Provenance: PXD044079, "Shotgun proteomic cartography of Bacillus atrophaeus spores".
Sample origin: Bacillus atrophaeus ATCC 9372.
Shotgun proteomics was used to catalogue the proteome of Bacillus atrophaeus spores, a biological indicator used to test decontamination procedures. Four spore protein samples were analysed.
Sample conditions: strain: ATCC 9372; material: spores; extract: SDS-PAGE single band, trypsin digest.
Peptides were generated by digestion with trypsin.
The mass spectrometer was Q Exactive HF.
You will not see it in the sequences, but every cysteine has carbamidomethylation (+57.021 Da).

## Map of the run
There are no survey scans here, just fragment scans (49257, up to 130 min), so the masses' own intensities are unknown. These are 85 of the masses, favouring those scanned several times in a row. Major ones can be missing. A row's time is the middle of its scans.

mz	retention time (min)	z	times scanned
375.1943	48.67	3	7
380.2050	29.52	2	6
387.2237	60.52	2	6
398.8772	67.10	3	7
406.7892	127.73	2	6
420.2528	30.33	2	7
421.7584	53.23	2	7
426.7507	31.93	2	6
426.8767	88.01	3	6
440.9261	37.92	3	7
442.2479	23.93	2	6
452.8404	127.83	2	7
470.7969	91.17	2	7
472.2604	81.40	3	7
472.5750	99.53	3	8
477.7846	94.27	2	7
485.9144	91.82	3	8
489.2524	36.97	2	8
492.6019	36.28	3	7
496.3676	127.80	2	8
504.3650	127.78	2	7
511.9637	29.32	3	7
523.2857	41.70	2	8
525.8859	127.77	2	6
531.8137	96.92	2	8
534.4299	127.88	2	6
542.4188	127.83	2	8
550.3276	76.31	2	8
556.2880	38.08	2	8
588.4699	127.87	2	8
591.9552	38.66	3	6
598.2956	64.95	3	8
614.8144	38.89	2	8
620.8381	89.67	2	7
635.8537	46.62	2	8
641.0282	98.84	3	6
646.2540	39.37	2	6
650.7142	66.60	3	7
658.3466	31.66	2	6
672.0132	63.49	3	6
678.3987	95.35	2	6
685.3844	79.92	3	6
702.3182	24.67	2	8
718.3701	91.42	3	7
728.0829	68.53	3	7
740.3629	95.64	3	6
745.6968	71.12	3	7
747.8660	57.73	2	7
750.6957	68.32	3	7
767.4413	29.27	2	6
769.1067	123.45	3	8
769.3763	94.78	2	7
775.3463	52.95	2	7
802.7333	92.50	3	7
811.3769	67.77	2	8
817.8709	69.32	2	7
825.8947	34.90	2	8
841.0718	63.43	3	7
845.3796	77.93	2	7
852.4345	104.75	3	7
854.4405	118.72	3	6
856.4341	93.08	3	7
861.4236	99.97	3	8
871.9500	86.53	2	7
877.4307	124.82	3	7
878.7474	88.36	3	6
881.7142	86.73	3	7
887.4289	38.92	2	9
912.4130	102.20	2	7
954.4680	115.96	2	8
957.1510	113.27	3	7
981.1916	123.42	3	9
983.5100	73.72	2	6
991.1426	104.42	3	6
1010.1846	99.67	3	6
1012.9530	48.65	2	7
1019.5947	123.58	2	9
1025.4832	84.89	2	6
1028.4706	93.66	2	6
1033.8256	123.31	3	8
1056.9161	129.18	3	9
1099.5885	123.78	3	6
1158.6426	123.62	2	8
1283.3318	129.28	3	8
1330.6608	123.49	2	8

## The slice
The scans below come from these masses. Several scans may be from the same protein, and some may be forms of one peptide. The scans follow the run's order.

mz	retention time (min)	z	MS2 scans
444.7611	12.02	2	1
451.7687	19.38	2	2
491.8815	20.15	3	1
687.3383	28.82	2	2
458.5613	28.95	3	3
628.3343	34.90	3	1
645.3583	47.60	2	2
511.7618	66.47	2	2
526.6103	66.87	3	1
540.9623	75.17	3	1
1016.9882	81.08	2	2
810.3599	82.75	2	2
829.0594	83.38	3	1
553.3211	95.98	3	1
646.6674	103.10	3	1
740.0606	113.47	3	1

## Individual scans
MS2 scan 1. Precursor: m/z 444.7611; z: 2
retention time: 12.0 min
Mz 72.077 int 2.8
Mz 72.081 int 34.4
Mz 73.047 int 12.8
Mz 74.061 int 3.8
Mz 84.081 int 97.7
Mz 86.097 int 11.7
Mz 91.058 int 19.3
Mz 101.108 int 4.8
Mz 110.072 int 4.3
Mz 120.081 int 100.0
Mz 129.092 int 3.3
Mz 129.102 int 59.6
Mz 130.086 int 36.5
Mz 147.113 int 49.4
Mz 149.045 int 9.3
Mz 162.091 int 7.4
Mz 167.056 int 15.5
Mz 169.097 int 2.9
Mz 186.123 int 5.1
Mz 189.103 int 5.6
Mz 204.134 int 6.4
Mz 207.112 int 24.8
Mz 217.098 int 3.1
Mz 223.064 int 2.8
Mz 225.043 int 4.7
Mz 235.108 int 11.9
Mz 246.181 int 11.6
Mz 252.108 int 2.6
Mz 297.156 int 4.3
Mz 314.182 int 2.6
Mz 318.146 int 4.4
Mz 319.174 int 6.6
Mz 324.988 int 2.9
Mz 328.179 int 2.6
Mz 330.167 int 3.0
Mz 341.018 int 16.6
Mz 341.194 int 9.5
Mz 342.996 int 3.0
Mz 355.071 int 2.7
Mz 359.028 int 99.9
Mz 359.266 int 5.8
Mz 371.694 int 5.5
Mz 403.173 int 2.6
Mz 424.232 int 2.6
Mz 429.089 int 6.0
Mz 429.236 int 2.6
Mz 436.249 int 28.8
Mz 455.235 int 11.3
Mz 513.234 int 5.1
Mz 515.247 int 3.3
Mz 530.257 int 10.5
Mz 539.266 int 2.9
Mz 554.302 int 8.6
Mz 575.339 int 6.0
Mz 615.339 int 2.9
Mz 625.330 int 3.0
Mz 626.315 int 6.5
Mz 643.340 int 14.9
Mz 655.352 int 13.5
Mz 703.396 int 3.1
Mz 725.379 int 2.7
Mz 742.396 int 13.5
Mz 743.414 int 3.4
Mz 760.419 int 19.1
Leading candidate: KGQSELVK
Reliability: 0.99
Could also be: nothing close
Protein: Glutamine ABC transporter (Glutamine-binding lipoprotein) (BATR1942_11435, A0ABM5LZH1)
Peaks accounted for: 72.081 -> immonium V, 84.081 -> immonium K-NH3, 86.097 -> immonium L/I, 101.108 -> a1, 129.102 -> y1-H2O, 130.086 -> y1-NH3, 147.113 -> y1, 169.097 -> b2-NH3, 186.123 -> b2, 246.181 -> y2, 297.156 -> b3-NH3, 314.182 -> b3, 330.167 -> SEL internal, 359.266 -> y3, 429.236 -> SELV internal, 436.249 -> p-NH3^2, 513.234 -> b5-NH3, 530.257 -> b5, 575.339 -> y5, 625.330 -> b6-H2O, 626.315 -> b6-NH3, 643.340 -> b6, 703.396 -> y6, 725.379 -> b7-NH3, 760.419 -> y7
Another precursor seems to contribute: FSTVNHGK/2 at m/z 445.23, with 204.134 -> y2, 235.108 -> b2, 341.194 -> y3, 455.235 -> y4, 554.302 -> y5, 655.352 -> y6

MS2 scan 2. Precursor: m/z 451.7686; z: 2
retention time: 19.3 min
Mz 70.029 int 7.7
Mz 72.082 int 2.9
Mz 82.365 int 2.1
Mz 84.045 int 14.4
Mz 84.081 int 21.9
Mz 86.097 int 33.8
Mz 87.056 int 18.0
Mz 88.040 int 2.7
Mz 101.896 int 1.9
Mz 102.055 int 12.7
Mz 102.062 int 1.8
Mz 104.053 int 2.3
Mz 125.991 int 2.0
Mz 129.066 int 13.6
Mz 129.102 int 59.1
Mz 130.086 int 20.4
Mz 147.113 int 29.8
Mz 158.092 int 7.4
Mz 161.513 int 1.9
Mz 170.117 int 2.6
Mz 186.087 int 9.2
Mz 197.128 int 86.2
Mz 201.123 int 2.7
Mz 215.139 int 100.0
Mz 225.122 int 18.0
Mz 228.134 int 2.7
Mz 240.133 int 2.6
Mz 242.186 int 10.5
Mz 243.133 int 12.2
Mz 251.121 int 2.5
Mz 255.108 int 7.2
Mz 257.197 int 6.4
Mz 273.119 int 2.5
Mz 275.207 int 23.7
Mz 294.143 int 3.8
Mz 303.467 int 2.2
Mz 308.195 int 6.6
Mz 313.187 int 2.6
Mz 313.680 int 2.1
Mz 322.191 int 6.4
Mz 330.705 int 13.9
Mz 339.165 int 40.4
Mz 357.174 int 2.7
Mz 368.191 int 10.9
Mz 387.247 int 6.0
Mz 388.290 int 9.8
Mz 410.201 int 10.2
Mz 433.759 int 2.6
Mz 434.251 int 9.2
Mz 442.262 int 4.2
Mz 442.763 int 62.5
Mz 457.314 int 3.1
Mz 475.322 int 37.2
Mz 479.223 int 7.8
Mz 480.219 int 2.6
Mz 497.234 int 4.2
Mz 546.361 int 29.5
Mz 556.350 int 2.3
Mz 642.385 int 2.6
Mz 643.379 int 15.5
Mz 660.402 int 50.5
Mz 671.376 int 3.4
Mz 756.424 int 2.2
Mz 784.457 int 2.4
Leading candidate: EINASLKK
Reliability: 0.99
Could also be: nothing close
Protein: Glutamine ABC transporter (Glutamine-binding lipoprotein) (BATR1942_11435, A0ABM5LZH1)
Peaks accounted for: 84.045 -> immonium E-H2O, 84.081 -> immonium K-NH3, 86.097 -> immonium L/I, 87.056 -> immonium N, 102.055 -> a1, 129.102 -> y1-H2O, 130.086 -> y1-NH3, 147.113 -> y1, 158.092 -> NA-CO internal, 186.087 -> NA internal, 201.123 -> SL internal, 215.139 -> a2, 225.122 -> b2-H2O, 228.134 -> IN internal, 242.186 -> LK internal, 243.133 -> b2, 255.108 -> NAS-H2O internal, 257.197 -> y2-H2O, 273.119 -> NAS internal, 275.207 -> y2, 322.191 -> y6-NH3^2, 330.705 -> y6^2, 339.165 -> b3-H2O, 357.174 -> b3, 387.247 -> y7^2, 388.290 -> y3, 410.201 -> b4-H2O, 442.763 -> p-H2O^2, 457.314 -> y4-H2O, 475.322 -> y4, 497.234 -> b5-H2O, 546.361 -> y5, 643.379 -> y6-NH3, 660.402 -> y6, 756.424 -> b7

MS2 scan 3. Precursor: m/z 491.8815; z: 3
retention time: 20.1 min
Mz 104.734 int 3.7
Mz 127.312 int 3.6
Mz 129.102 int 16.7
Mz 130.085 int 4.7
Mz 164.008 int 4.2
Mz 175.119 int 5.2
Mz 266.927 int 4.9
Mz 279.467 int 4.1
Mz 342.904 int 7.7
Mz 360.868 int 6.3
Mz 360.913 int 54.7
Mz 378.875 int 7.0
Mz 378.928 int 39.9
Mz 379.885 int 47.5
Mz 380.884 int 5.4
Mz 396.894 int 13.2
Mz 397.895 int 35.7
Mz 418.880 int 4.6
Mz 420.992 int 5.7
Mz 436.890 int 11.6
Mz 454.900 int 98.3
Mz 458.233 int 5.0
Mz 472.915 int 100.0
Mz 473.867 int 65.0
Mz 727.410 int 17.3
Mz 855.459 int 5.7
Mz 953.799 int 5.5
Leading candidate: no confident match

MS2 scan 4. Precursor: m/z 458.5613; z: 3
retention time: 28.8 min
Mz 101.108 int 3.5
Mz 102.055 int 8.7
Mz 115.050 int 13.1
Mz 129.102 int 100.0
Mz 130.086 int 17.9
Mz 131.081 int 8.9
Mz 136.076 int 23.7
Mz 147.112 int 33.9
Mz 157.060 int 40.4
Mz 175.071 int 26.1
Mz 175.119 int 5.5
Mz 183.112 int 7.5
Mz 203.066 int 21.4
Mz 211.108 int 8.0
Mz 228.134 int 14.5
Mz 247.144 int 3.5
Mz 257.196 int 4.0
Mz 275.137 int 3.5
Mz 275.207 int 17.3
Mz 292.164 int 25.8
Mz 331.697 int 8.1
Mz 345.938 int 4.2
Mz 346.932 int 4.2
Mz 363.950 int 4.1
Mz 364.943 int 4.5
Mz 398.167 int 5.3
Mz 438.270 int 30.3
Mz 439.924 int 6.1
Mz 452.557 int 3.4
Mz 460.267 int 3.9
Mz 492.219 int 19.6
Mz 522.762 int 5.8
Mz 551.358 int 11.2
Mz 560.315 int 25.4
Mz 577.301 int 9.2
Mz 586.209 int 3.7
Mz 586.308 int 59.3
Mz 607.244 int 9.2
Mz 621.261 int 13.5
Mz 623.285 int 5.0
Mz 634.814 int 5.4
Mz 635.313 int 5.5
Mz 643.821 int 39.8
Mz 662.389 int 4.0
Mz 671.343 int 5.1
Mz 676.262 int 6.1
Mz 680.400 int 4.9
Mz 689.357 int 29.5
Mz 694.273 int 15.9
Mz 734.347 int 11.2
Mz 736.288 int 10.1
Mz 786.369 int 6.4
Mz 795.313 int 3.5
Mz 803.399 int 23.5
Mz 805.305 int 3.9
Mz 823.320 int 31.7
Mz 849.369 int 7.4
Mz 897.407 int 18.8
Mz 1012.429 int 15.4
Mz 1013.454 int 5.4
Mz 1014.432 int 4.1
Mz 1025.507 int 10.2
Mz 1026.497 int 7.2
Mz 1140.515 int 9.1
Leading candidate: SDGRYDEIYKK
Reliability: 0.99
Could also be: nothing close
Protein: Glutamine ABC transporter (Glutamine-binding lipoprotein) (BATR1942_11435, A0ABM5LZH1)
Peaks accounted for: 101.108 -> immonium K, 102.055 -> immonium E, 129.102 -> y1-H2O, 130.086 -> y1-NH3, 136.076 -> immonium Y, 147.112 -> y1, 175.071 -> a2, 203.066 -> b2, 257.196 -> y2-H2O, 275.207 -> y2, 292.164 -> YK internal, 331.697 -> y5-H2O^2, 438.270 -> y3, 452.557 -> p-H2O^3, 492.219 -> DGRY internal, 551.358 -> y4, 577.301 -> y9-H2O^2, 586.308 -> y9^2, 634.814 -> y10-H2O^2, 635.313 -> y10-NH3^2, 643.821 -> y10^2, 662.389 -> y5-H2O, 676.262 -> b6-H2O, 680.400 -> y5, 694.273 -> b6, 805.305 -> b7-H2O, 823.320 -> b7

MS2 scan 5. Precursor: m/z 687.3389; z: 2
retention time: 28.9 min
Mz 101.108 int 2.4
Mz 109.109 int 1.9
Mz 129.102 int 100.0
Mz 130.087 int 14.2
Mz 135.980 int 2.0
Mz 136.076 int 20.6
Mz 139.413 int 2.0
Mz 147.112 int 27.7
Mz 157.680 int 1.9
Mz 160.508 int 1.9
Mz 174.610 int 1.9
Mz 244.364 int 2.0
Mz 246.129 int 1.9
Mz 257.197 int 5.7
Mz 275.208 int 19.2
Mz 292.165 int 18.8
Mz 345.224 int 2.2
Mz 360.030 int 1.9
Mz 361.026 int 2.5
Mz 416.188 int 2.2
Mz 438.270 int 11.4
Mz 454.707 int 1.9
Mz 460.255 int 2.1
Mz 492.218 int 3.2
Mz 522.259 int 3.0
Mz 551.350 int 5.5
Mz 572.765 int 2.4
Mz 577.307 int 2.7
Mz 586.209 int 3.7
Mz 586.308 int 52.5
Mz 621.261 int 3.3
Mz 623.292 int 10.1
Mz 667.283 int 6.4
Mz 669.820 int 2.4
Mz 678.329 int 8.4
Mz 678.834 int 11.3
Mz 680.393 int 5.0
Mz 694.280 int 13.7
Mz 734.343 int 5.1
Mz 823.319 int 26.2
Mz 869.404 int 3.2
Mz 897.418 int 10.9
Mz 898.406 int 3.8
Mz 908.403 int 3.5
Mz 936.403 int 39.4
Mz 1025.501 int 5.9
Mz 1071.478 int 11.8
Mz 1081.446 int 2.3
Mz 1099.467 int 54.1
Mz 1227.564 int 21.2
The same neutral mass as scan 4, in a different charge state and at about the same time. Shared peaks include scan 4's b6, b7, y1, y2, y3, y4, y5 and y9^2.
Leading candidate: SDGRYDEIYKK
Reliability: 0.99
Could also be: nothing close
Protein: Glutamine ABC transporter (Glutamine-binding lipoprotein) (BATR1942_11435, A0ABM5LZH1)
Peaks accounted for: 101.108 -> immonium K, 129.102 -> y1-H2O, 130.087 -> y1-NH3, 136.076 -> immonium Y, 147.112 -> y1, 257.197 -> y2-H2O, 275.208 -> y2, 292.165 -> YK internal, 416.188 -> b4, 438.270 -> y3, 492.218 -> DGRY internal, 551.350 -> y4, 577.307 -> y9-H2O^2, 586.308 -> y9^2, 678.329 -> p-H2O^2, 678.834 -> p-H2O^2 M+1, 680.393 -> y5, 694.280 -> b6, 823.319 -> b7, 908.403 -> a8, 936.403 -> b8, 1071.478 -> a9, 1081.446 -> b9-H2O, 1099.467 -> b9, 1227.564 -> b10

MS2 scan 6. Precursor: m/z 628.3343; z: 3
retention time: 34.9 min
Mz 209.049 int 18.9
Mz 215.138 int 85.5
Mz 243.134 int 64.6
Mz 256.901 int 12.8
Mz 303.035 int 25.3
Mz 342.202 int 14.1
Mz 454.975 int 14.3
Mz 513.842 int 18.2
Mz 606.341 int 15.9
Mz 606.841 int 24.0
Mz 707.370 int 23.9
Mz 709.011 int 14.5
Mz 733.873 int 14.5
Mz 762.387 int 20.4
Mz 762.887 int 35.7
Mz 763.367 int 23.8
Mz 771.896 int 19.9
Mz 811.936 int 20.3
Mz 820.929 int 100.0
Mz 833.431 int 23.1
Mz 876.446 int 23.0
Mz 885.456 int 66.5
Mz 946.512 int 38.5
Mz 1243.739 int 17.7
Leading candidate: IEVQSDHKLTTQQVEK
Reliability: 0.90
Could also be: nothing close
Protein: Multifunctional fusion protein (secD, A0ABN3ZG29)
Peaks accounted for: 215.138 -> a2, 243.134 -> b2, 342.202 -> b3, 606.341 -> y10^2, 707.370 -> y12^2, 762.387 -> y13-H2O^2, 762.887 -> y13-NH3^2, 811.936 -> y14-H2O^2, 820.929 -> y14^2, 833.431 -> y7, 876.446 -> y15-H2O^2, 885.456 -> y15^2, 946.512 -> y8

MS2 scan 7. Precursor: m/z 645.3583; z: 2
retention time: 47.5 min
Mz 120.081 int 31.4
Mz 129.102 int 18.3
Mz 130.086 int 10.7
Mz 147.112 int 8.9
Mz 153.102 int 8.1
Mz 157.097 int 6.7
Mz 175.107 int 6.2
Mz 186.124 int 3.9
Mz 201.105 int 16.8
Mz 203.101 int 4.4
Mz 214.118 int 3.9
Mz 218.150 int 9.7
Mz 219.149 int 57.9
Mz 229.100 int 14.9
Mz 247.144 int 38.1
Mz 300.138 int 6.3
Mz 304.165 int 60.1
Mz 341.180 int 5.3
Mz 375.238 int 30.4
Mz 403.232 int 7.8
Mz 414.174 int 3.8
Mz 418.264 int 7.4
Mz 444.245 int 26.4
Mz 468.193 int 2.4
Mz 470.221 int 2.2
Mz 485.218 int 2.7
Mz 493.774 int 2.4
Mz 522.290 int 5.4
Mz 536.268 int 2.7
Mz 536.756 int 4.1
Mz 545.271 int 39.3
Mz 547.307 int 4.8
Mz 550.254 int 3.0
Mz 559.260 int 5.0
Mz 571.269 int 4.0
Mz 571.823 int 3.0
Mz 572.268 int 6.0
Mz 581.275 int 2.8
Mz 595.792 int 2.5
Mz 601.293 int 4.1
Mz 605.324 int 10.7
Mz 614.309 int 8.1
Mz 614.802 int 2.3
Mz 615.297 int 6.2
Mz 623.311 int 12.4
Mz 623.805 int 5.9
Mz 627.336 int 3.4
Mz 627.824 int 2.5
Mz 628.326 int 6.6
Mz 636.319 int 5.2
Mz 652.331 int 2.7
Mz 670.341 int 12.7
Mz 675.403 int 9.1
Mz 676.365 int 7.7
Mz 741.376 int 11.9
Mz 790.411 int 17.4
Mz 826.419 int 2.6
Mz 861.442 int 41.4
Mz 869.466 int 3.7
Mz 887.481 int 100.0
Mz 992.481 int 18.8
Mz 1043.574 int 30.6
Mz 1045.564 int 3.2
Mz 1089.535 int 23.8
Leading candidate: FVGVPDKETVAK
Reliability: 0.99
Could also be: nothing close
Protein: Multifunctional fusion protein (secD, A0ABN3ZG29)
Peaks accounted for: 120.081 -> immonium F, 129.102 -> y1-H2O, 130.086 -> y1-NH3, 147.112 -> y1, 157.097 -> VG internal, 218.150 -> y2, 219.149 -> a2, 247.144 -> b2, 304.165 -> b3, 341.180 -> PDK internal, 375.238 -> a4, 403.232 -> b4, 418.264 -> y4, 444.245 -> y8^2, 470.221 -> PDKE internal, 493.774 -> y9^2, 522.290 -> y10^2, 547.307 -> y5, 571.269 -> PDKET internal, 571.823 -> y11^2, 670.341 -> PDKETV internal, 675.403 -> y6, 869.466 -> y8-H2O, 887.481 -> y8, 1043.574 -> y10
Another precursor seems to contribute: TTPMANASTIER/2 at m/z 646.32, with 203.101 -> b2, 605.324 -> y5, 676.365 -> y6, 861.442 -> y8, 992.481 -> y9, 1089.535 -> y10

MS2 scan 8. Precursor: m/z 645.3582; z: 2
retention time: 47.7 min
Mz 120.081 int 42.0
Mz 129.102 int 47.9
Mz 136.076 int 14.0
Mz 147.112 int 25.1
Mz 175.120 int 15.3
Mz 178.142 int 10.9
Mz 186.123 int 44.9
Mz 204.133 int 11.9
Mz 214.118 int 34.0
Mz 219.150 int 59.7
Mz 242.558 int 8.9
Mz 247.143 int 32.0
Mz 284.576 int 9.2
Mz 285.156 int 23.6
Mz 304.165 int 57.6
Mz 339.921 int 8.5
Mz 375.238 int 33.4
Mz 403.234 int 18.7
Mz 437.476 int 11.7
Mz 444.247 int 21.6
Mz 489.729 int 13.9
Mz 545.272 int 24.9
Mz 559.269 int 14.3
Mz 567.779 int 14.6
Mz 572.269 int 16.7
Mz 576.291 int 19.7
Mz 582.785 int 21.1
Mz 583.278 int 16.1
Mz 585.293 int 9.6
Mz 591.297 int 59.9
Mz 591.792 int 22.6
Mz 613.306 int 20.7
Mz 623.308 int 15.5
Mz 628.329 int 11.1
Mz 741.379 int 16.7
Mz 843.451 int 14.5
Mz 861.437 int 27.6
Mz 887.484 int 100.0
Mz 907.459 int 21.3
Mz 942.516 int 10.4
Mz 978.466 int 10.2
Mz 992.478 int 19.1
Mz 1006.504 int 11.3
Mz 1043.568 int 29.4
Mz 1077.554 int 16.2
Same precursor as scan 7 and at about the same time. Recurring here: that scan's b2, b3, b4, y1, y8, y8^2 and y10.
Leading candidate: FVGVPDKETVAK
Reliability: 0.90
Could also be: nothing close
Protein: Multifunctional fusion protein (secD, A0ABN3ZG29)
Peaks accounted for: 120.081 -> immonium F, 129.102 -> y1-H2O, 147.112 -> y1, 219.150 -> a2, 247.143 -> b2, 304.165 -> b3, 375.238 -> a4, 403.234 -> b4, 444.247 -> y8^2, 887.484 -> y8, 1043.568 -> y10

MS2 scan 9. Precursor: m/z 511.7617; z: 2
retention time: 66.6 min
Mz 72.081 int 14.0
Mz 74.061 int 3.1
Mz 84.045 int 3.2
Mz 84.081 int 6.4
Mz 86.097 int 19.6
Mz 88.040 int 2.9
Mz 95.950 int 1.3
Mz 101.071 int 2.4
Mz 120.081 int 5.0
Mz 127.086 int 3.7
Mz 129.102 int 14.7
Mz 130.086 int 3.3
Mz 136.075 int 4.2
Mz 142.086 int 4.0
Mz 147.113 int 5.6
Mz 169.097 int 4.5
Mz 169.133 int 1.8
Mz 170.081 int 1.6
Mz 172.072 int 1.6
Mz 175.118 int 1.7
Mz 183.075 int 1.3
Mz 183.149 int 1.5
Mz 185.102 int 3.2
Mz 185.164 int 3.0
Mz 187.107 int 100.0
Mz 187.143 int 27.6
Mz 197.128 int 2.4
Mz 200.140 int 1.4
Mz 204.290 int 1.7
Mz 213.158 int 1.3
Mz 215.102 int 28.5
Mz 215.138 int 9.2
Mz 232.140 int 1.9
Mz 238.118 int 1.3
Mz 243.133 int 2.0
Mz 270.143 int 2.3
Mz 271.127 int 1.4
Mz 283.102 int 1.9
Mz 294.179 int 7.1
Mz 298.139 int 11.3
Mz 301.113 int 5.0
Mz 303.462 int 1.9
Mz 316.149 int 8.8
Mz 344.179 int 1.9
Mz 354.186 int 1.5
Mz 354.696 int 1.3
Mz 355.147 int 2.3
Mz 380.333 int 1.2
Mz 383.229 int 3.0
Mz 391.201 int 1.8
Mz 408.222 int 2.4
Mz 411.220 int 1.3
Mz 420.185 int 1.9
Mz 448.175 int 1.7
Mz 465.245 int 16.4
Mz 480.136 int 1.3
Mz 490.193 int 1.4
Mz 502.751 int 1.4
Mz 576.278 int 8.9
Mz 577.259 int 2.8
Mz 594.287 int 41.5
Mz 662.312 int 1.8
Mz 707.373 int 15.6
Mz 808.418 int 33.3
Leading candidate: DVTIEGNFK
Reliability: 0.99
Could also be: nothing close
Protein: Multifunctional fusion protein (secD, A0ABN3ZG29)
Peaks accounted for: 72.081 -> immonium V, 74.061 -> immonium T, 84.045 -> immonium E-H2O, 84.081 -> immonium K-NH3, 86.097 -> immonium L/I, 88.040 -> a1, 120.081 -> immonium F, 129.102 -> y1-H2O, 130.086 -> y1-NH3, 147.113 -> y1, 172.072 -> GN internal, 187.107 -> a2, 187.143 -> TI-CO internal, 197.128 -> TI-H2O internal, 215.102 -> b2, 215.138 -> TI internal, 243.133 -> IE internal, 283.102 -> EGN-H2O internal, 294.179 -> y2, 298.139 -> b3-H2O, 301.113 -> EGN internal, 316.149 -> b3, 344.179 -> TIE internal, 354.186 -> y6^2, 391.201 -> y3-NH3, 408.222 -> y3, 411.220 -> b4-H2O, 465.245 -> y4, 502.751 -> p-H2O^2, 576.278 -> y5-H2O, 577.259 -> y5-NH3, 594.287 -> y5, 707.373 -> y6, 808.418 -> y7

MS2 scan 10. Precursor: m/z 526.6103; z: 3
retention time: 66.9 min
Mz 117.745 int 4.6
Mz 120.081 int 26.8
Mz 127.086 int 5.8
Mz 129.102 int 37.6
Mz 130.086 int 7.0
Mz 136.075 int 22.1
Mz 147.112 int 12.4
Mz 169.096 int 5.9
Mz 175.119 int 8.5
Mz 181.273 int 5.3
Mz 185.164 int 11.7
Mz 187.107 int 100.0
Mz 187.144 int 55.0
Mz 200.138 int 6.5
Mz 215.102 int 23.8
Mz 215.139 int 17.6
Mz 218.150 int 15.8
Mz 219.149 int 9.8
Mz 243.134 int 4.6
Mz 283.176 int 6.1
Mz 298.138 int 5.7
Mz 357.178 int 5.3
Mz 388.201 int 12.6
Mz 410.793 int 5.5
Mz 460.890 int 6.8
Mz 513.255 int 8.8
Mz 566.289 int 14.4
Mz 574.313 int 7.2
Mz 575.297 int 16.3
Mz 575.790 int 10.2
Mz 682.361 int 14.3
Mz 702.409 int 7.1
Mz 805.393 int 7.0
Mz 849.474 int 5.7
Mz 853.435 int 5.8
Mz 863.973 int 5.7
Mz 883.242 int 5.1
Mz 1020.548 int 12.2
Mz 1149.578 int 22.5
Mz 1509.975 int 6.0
Against scan 9, this peptide measures about 555.30 Da heavier. The peaks in common include scan 9's b2 and y1. Moved by the same mass: that scan's y2 to 849.474 (y7 here), y4 to 1020.548 (y9 here), y5 to 1149.578 (y10 here).
Leading candidate: DVTIEGNFKVQEAK
Reliability: 0.99
Could also be: nothing close
Protein: Multifunctional fusion protein (secD, A0ABN3ZG29)
Peaks accounted for: 120.081 -> immonium F, 129.102 -> y1-H2O, 130.086 -> y1-NH3, 147.112 -> y1, 187.107 -> a2, 187.144 -> TI-CO internal, 200.138 -> y2-H2O, 215.102 -> b2, 215.139 -> TI internal, 218.150 -> y2, 243.134 -> IE internal, 298.138 -> b3-H2O, 357.178 -> VQE internal, 566.289 -> y10-H2O^2, 574.313 -> y5, 575.297 -> y10^2, 682.361 -> y12^2, 702.409 -> y6, 849.474 -> y7, 1020.548 -> y9, 1149.578 -> y10

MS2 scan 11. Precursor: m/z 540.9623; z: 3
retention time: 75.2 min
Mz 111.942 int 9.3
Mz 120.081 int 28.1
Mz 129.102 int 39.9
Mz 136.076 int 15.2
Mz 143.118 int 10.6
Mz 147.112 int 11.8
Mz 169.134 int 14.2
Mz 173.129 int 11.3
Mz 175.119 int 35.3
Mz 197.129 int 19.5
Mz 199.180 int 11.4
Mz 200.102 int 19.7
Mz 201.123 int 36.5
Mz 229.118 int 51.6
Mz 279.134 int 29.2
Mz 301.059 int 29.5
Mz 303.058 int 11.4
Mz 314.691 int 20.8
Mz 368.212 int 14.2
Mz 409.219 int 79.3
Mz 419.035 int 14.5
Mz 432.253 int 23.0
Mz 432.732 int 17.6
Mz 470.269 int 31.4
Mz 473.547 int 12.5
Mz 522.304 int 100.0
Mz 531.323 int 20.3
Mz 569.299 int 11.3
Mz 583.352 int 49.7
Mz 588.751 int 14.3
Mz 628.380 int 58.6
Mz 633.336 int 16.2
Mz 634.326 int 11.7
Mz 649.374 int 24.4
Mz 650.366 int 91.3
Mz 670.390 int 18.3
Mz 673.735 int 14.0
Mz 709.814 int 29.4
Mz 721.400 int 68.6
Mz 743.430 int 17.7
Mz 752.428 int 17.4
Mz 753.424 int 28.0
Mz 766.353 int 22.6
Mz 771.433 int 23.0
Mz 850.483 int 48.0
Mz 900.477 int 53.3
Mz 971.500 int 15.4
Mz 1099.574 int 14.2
Leading candidate: AREILSTEAQLSFR
Reliability: 0.99
Could also be: nothing close
Protein: Multifunctional fusion protein (secD, A0ABN3ZG29)
Peaks accounted for: 120.081 -> immonium F, 173.129 -> LS-CO internal, 175.119 -> y1, 200.102 -> AQ internal, 201.123 -> LS internal, 409.219 -> y3, 470.269 -> b4, 522.304 -> y4, 583.352 -> b5, 633.336 -> y5-NH3, 650.366 -> y5, 670.390 -> b6, 721.400 -> y6, 753.424 -> b7-H2O, 771.433 -> b7, 900.477 -> b8, 971.500 -> b9, 1099.574 -> b10

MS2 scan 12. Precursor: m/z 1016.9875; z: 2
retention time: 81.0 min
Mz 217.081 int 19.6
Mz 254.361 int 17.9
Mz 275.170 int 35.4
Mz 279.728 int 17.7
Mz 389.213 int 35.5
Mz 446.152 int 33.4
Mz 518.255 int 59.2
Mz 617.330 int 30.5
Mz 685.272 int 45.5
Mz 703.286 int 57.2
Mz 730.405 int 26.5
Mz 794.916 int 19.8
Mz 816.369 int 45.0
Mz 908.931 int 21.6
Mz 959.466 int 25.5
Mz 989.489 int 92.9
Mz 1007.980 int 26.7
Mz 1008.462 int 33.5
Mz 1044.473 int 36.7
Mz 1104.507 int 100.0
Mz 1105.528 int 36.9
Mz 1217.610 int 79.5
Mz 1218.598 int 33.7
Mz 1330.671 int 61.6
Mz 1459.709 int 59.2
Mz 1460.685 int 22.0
Leading candidate: DTNDKELLDGSDLVENGAK
Reliability: 0.99
Could also be: nothing close
Protein: Multifunctional fusion protein (secD, A0ABN3ZG29)
Peaks accounted for: 217.081 -> b2, 275.170 -> y3, 389.213 -> y4, 446.152 -> b4, 518.255 -> y5, 617.330 -> y6, 685.272 -> b6-H2O, 703.286 -> b6, 730.405 -> y7, 816.369 -> b7, 908.931 -> y17^2, 959.466 -> y18^2, 989.489 -> y10, 1007.980 -> p-H2O^2, 1008.462 -> p-NH3^2, 1044.473 -> b9, 1104.507 -> y11, 1217.610 -> y12, 1330.671 -> y13, 1459.709 -> y14

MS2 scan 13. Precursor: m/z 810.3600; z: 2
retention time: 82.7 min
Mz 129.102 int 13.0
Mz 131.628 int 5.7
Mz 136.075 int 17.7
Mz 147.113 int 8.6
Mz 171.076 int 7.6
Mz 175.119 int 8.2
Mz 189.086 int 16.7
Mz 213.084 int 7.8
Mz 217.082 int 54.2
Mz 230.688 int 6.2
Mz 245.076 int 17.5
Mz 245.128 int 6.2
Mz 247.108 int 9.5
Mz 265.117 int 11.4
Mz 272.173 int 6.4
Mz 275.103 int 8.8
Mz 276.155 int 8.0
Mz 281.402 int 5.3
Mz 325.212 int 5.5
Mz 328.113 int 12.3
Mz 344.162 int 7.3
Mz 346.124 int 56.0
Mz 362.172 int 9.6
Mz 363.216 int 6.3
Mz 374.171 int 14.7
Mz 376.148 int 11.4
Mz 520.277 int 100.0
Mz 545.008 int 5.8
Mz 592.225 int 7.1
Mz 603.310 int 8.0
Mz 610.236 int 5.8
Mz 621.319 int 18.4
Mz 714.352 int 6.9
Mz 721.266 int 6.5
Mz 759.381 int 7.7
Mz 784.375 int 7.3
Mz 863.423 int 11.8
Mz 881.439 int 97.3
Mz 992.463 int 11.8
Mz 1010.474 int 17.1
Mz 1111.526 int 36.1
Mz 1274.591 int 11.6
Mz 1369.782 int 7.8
Leading candidate: TDEYTEPYTPFEK
Reliability: 0.99
Could also be: nothing close
Protein: Multifunctional fusion protein (secD, A0ABN3ZG29)
Peaks accounted for: 129.102 -> y1-H2O, 136.075 -> immonium Y, 147.113 -> y1, 189.086 -> a2, 217.082 -> b2, 245.076 -> DE internal, 245.128 -> PF internal, 247.108 -> YT-H2O internal, 265.117 -> YT internal, 276.155 -> y2, 328.113 -> b3-H2O, 344.162 -> PYT-H2O internal, 346.124 -> b3, 362.172 -> PYT internal, 374.171 -> PFE internal, 520.277 -> y4, 592.225 -> b5-H2O, 603.310 -> y5-H2O, 610.236 -> b5, 621.319 -> y5, 721.266 -> b6-H2O, 863.423 -> y7-H2O, 881.439 -> y7, 992.463 -> y8-H2O, 1010.474 -> y8, 1111.526 -> y9, 1274.591 -> y10

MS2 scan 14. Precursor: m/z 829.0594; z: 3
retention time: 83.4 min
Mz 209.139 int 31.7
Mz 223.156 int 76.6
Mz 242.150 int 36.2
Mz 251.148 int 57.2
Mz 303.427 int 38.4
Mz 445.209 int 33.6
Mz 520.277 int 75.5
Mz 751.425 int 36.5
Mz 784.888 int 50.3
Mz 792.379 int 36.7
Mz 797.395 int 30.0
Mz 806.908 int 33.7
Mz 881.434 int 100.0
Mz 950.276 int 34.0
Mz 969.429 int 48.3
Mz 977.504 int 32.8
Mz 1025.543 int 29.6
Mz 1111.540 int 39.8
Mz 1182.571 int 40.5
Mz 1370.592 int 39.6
Relative to scan 13, this peptide measures about 865.45 Da heavier. The peaks in common include that scan's y4, y7 and y9.
Leading candidate: HIMDIQKTDEYTEPYTPFEK
Reliability: 0.60
Could also be: anything else (0.40)
Protein: Multifunctional fusion protein (secD, A0ABN3ZG29), if the peptide is right
Peaks accounted for: 223.156 -> a2, 251.148 -> b2, 520.277 -> y4, 881.434 -> y7, 1111.540 -> y9

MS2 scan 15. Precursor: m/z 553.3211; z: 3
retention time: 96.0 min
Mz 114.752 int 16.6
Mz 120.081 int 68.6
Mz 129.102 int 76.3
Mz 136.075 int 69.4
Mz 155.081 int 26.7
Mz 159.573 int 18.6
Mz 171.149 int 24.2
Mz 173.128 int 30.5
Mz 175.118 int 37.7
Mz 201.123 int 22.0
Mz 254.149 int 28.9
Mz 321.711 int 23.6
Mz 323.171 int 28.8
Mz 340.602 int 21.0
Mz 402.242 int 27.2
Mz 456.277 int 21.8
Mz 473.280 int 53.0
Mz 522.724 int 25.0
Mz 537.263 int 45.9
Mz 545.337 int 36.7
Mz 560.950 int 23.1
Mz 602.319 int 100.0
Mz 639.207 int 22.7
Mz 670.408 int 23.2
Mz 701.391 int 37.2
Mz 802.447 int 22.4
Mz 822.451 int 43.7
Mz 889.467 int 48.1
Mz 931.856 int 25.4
Leading candidate: ITKDVLVSTVEALNR
Reliability: 0.99
Could also be: nothing close
Protein: Multifunctional fusion protein (secD, A0ABN3ZG29)
Peaks accounted for: 175.118 -> y1, 402.242 -> y3, 456.277 -> KDVL internal, 473.280 -> y4, 602.319 -> y5, 670.408 -> b6, 701.391 -> y6, 889.467 -> y8

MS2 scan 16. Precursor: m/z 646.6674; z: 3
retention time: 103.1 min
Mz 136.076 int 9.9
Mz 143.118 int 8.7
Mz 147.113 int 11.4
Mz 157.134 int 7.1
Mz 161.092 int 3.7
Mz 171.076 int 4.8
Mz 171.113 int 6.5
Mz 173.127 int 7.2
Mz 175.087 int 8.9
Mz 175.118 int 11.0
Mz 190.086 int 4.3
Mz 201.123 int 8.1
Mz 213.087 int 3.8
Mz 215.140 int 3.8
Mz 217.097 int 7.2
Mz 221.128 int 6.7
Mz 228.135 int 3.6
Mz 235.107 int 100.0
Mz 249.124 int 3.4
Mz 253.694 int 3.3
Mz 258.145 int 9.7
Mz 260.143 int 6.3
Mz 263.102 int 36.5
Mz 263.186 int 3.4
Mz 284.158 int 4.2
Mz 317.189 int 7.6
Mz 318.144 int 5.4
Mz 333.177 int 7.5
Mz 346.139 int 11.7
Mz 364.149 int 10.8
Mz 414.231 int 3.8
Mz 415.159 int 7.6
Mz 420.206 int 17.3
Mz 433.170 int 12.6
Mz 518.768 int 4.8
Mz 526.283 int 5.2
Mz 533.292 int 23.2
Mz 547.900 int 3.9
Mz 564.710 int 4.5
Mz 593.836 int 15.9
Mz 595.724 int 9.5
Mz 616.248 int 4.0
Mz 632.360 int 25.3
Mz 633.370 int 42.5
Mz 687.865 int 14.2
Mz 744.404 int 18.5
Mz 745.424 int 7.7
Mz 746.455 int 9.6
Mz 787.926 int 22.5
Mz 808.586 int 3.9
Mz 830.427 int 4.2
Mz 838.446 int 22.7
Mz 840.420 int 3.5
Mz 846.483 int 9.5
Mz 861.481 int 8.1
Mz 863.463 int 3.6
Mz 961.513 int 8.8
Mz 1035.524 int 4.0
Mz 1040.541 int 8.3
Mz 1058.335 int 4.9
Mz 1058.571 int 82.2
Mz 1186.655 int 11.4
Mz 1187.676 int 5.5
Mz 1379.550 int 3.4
Leading candidate: DFTSLGMKPDTIVLSGEK
Reliability: 0.99
Could also be: nothing close
Protein: Multifunctional fusion protein (secD, A0ABN3ZG29)
Peaks accounted for: 143.118 -> LG-CO internal, 147.113 -> y1, 171.113 -> LG internal, 173.127 -> SL-CO internal, 201.123 -> SL internal, 213.087 -> PD internal, 215.140 -> TI internal, 221.128 -> FT-CO internal, 235.107 -> a2, 249.124 -> FT internal, 258.145 -> y2-H2O, 260.143 -> MK internal, 263.102 -> b2, 333.177 -> y3, 346.139 -> b3-H2O, 364.149 -> b3, 420.206 -> y4, 433.170 -> b4-H2O, 526.283 -> PDTIV internal, 533.292 -> y5, 593.836 -> y11^2, 632.360 -> y6, 687.865 -> y13^2, 744.404 -> y14^2, 787.926 -> y15^2, 838.446 -> y16^2, 846.483 -> y8, 961.513 -> y9, 1058.571 -> y10, 1186.655 -> y11

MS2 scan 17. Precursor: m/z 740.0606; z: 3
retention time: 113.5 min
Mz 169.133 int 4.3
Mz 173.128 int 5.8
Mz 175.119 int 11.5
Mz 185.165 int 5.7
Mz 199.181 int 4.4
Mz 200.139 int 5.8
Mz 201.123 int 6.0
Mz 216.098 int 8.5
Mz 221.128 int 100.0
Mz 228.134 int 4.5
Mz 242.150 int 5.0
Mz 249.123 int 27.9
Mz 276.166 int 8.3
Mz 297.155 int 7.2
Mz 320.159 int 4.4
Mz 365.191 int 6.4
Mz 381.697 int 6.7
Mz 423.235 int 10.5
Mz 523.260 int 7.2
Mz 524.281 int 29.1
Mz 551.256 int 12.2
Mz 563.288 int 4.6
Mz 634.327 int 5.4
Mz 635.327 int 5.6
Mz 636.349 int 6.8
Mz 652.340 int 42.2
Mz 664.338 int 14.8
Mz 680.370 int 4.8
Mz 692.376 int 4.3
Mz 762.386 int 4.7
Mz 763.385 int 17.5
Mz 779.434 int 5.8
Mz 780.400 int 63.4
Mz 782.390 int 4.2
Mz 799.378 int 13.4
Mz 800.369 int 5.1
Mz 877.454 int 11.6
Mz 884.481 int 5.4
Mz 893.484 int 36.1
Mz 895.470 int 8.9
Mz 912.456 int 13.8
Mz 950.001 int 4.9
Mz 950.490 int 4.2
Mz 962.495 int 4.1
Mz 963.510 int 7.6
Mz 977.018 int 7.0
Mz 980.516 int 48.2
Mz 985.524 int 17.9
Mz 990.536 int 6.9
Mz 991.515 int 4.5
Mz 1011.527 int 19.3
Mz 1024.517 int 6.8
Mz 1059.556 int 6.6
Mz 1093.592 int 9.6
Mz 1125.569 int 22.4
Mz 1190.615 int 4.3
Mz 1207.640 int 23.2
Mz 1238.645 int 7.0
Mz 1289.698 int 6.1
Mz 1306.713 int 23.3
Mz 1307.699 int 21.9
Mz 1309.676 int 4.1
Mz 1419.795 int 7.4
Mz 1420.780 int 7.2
Leading candidate: TFADLNHIVNLSLQQTFTR
Reliability: 0.99
Could also be: nothing close
Protein: Multifunctional fusion protein (secD, A0ABN3ZG29)
Peaks accounted for: 173.128 -> LS-CO internal, 175.119 -> y1, 200.139 -> LN-CO internal, 201.123 -> LS internal, 221.128 -> a2, 228.134 -> LN internal, 242.150 -> LQ internal, 249.123 -> b2, 276.166 -> y2, 320.159 -> b3, 365.191 -> LNH internal, 381.697 -> y6-H2O^2, 423.235 -> y3, 524.281 -> y4, 563.288 -> b10^2, 634.327 -> y5-H2O, 652.340 -> y5, 762.386 -> y6-H2O, 780.400 -> y6, 799.378 -> b7, 893.484 -> y7, 912.456 -> b8, 950.001 -> y16^2, 962.495 -> y8-H2O, 977.018 -> y17-NH3^2, 980.516 -> y8, 985.524 -> y17^2, 1011.527 -> b9, 1093.592 -> y9, 1125.569 -> b10, 1190.615 -> y10-NH3, 1207.640 -> y10, 1238.645 -> b11, 1306.713 -> y11, 1419.795 -> y12

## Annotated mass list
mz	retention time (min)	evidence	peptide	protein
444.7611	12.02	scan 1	KGQSELVK	Glutamine ABC transporter (Glutamine-binding lipoprotein) (A0ABM5LZH1)
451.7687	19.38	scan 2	EINASLKK	Glutamine ABC transporter (Glutamine-binding lipoprotein) (A0ABM5LZH1)
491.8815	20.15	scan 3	unknown	-
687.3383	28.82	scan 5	SDGRYDEIYKK	Glutamine ABC transporter (Glutamine-binding lipoprotein) (A0ABM5LZH1)
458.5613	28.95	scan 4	SDGRYDEIYKK	Glutamine ABC transporter (Glutamine-binding lipoprotein) (A0ABM5LZH1)
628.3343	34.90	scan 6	IEVQSDHKLTTQQVEK	secD
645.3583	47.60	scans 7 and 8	FVGVPDKETVAK	secD
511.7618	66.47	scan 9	DVTIEGNFK	secD
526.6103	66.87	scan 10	DVTIEGNFKVQEAK	secD
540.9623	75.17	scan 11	AREILSTEAQLSFR	secD
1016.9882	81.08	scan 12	DTNDKELLDGSDLVENGAK	secD
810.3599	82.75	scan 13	TDEYTEPYTPFEK	secD
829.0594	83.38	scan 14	HIMDIQKTDEYTEPYTPFEK (uncertain)	secD, if the peptide is right
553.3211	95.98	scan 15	ITKDVLVSTVEALNR	secD
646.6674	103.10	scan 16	DFTSLGMKPDTIVLSGEK	secD
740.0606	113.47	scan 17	TFADLNHIVNLSLQQTFTR	secD

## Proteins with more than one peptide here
- Scans 1, 2, 4 and 5: 3 peptides of Glutamine ABC transporter (Glutamine-binding lipoprotein) (BATR1942_11435, A0ABM5LZH1). These scans cover residues 239-254 and 257-267 of its 275 residues.
- Scans 6, 7, 8, 9, 10, 11, 12, 13, 15, 16 and 17: 10 peptides of Multifunctional fusion protein (secD, A0ABN3ZG29). These scans cover residues 56-70, 103-135, 210-223, 434-446, 488-521, 529-540 and 656-674 of its 739 residues. Scan 14 may belong here too.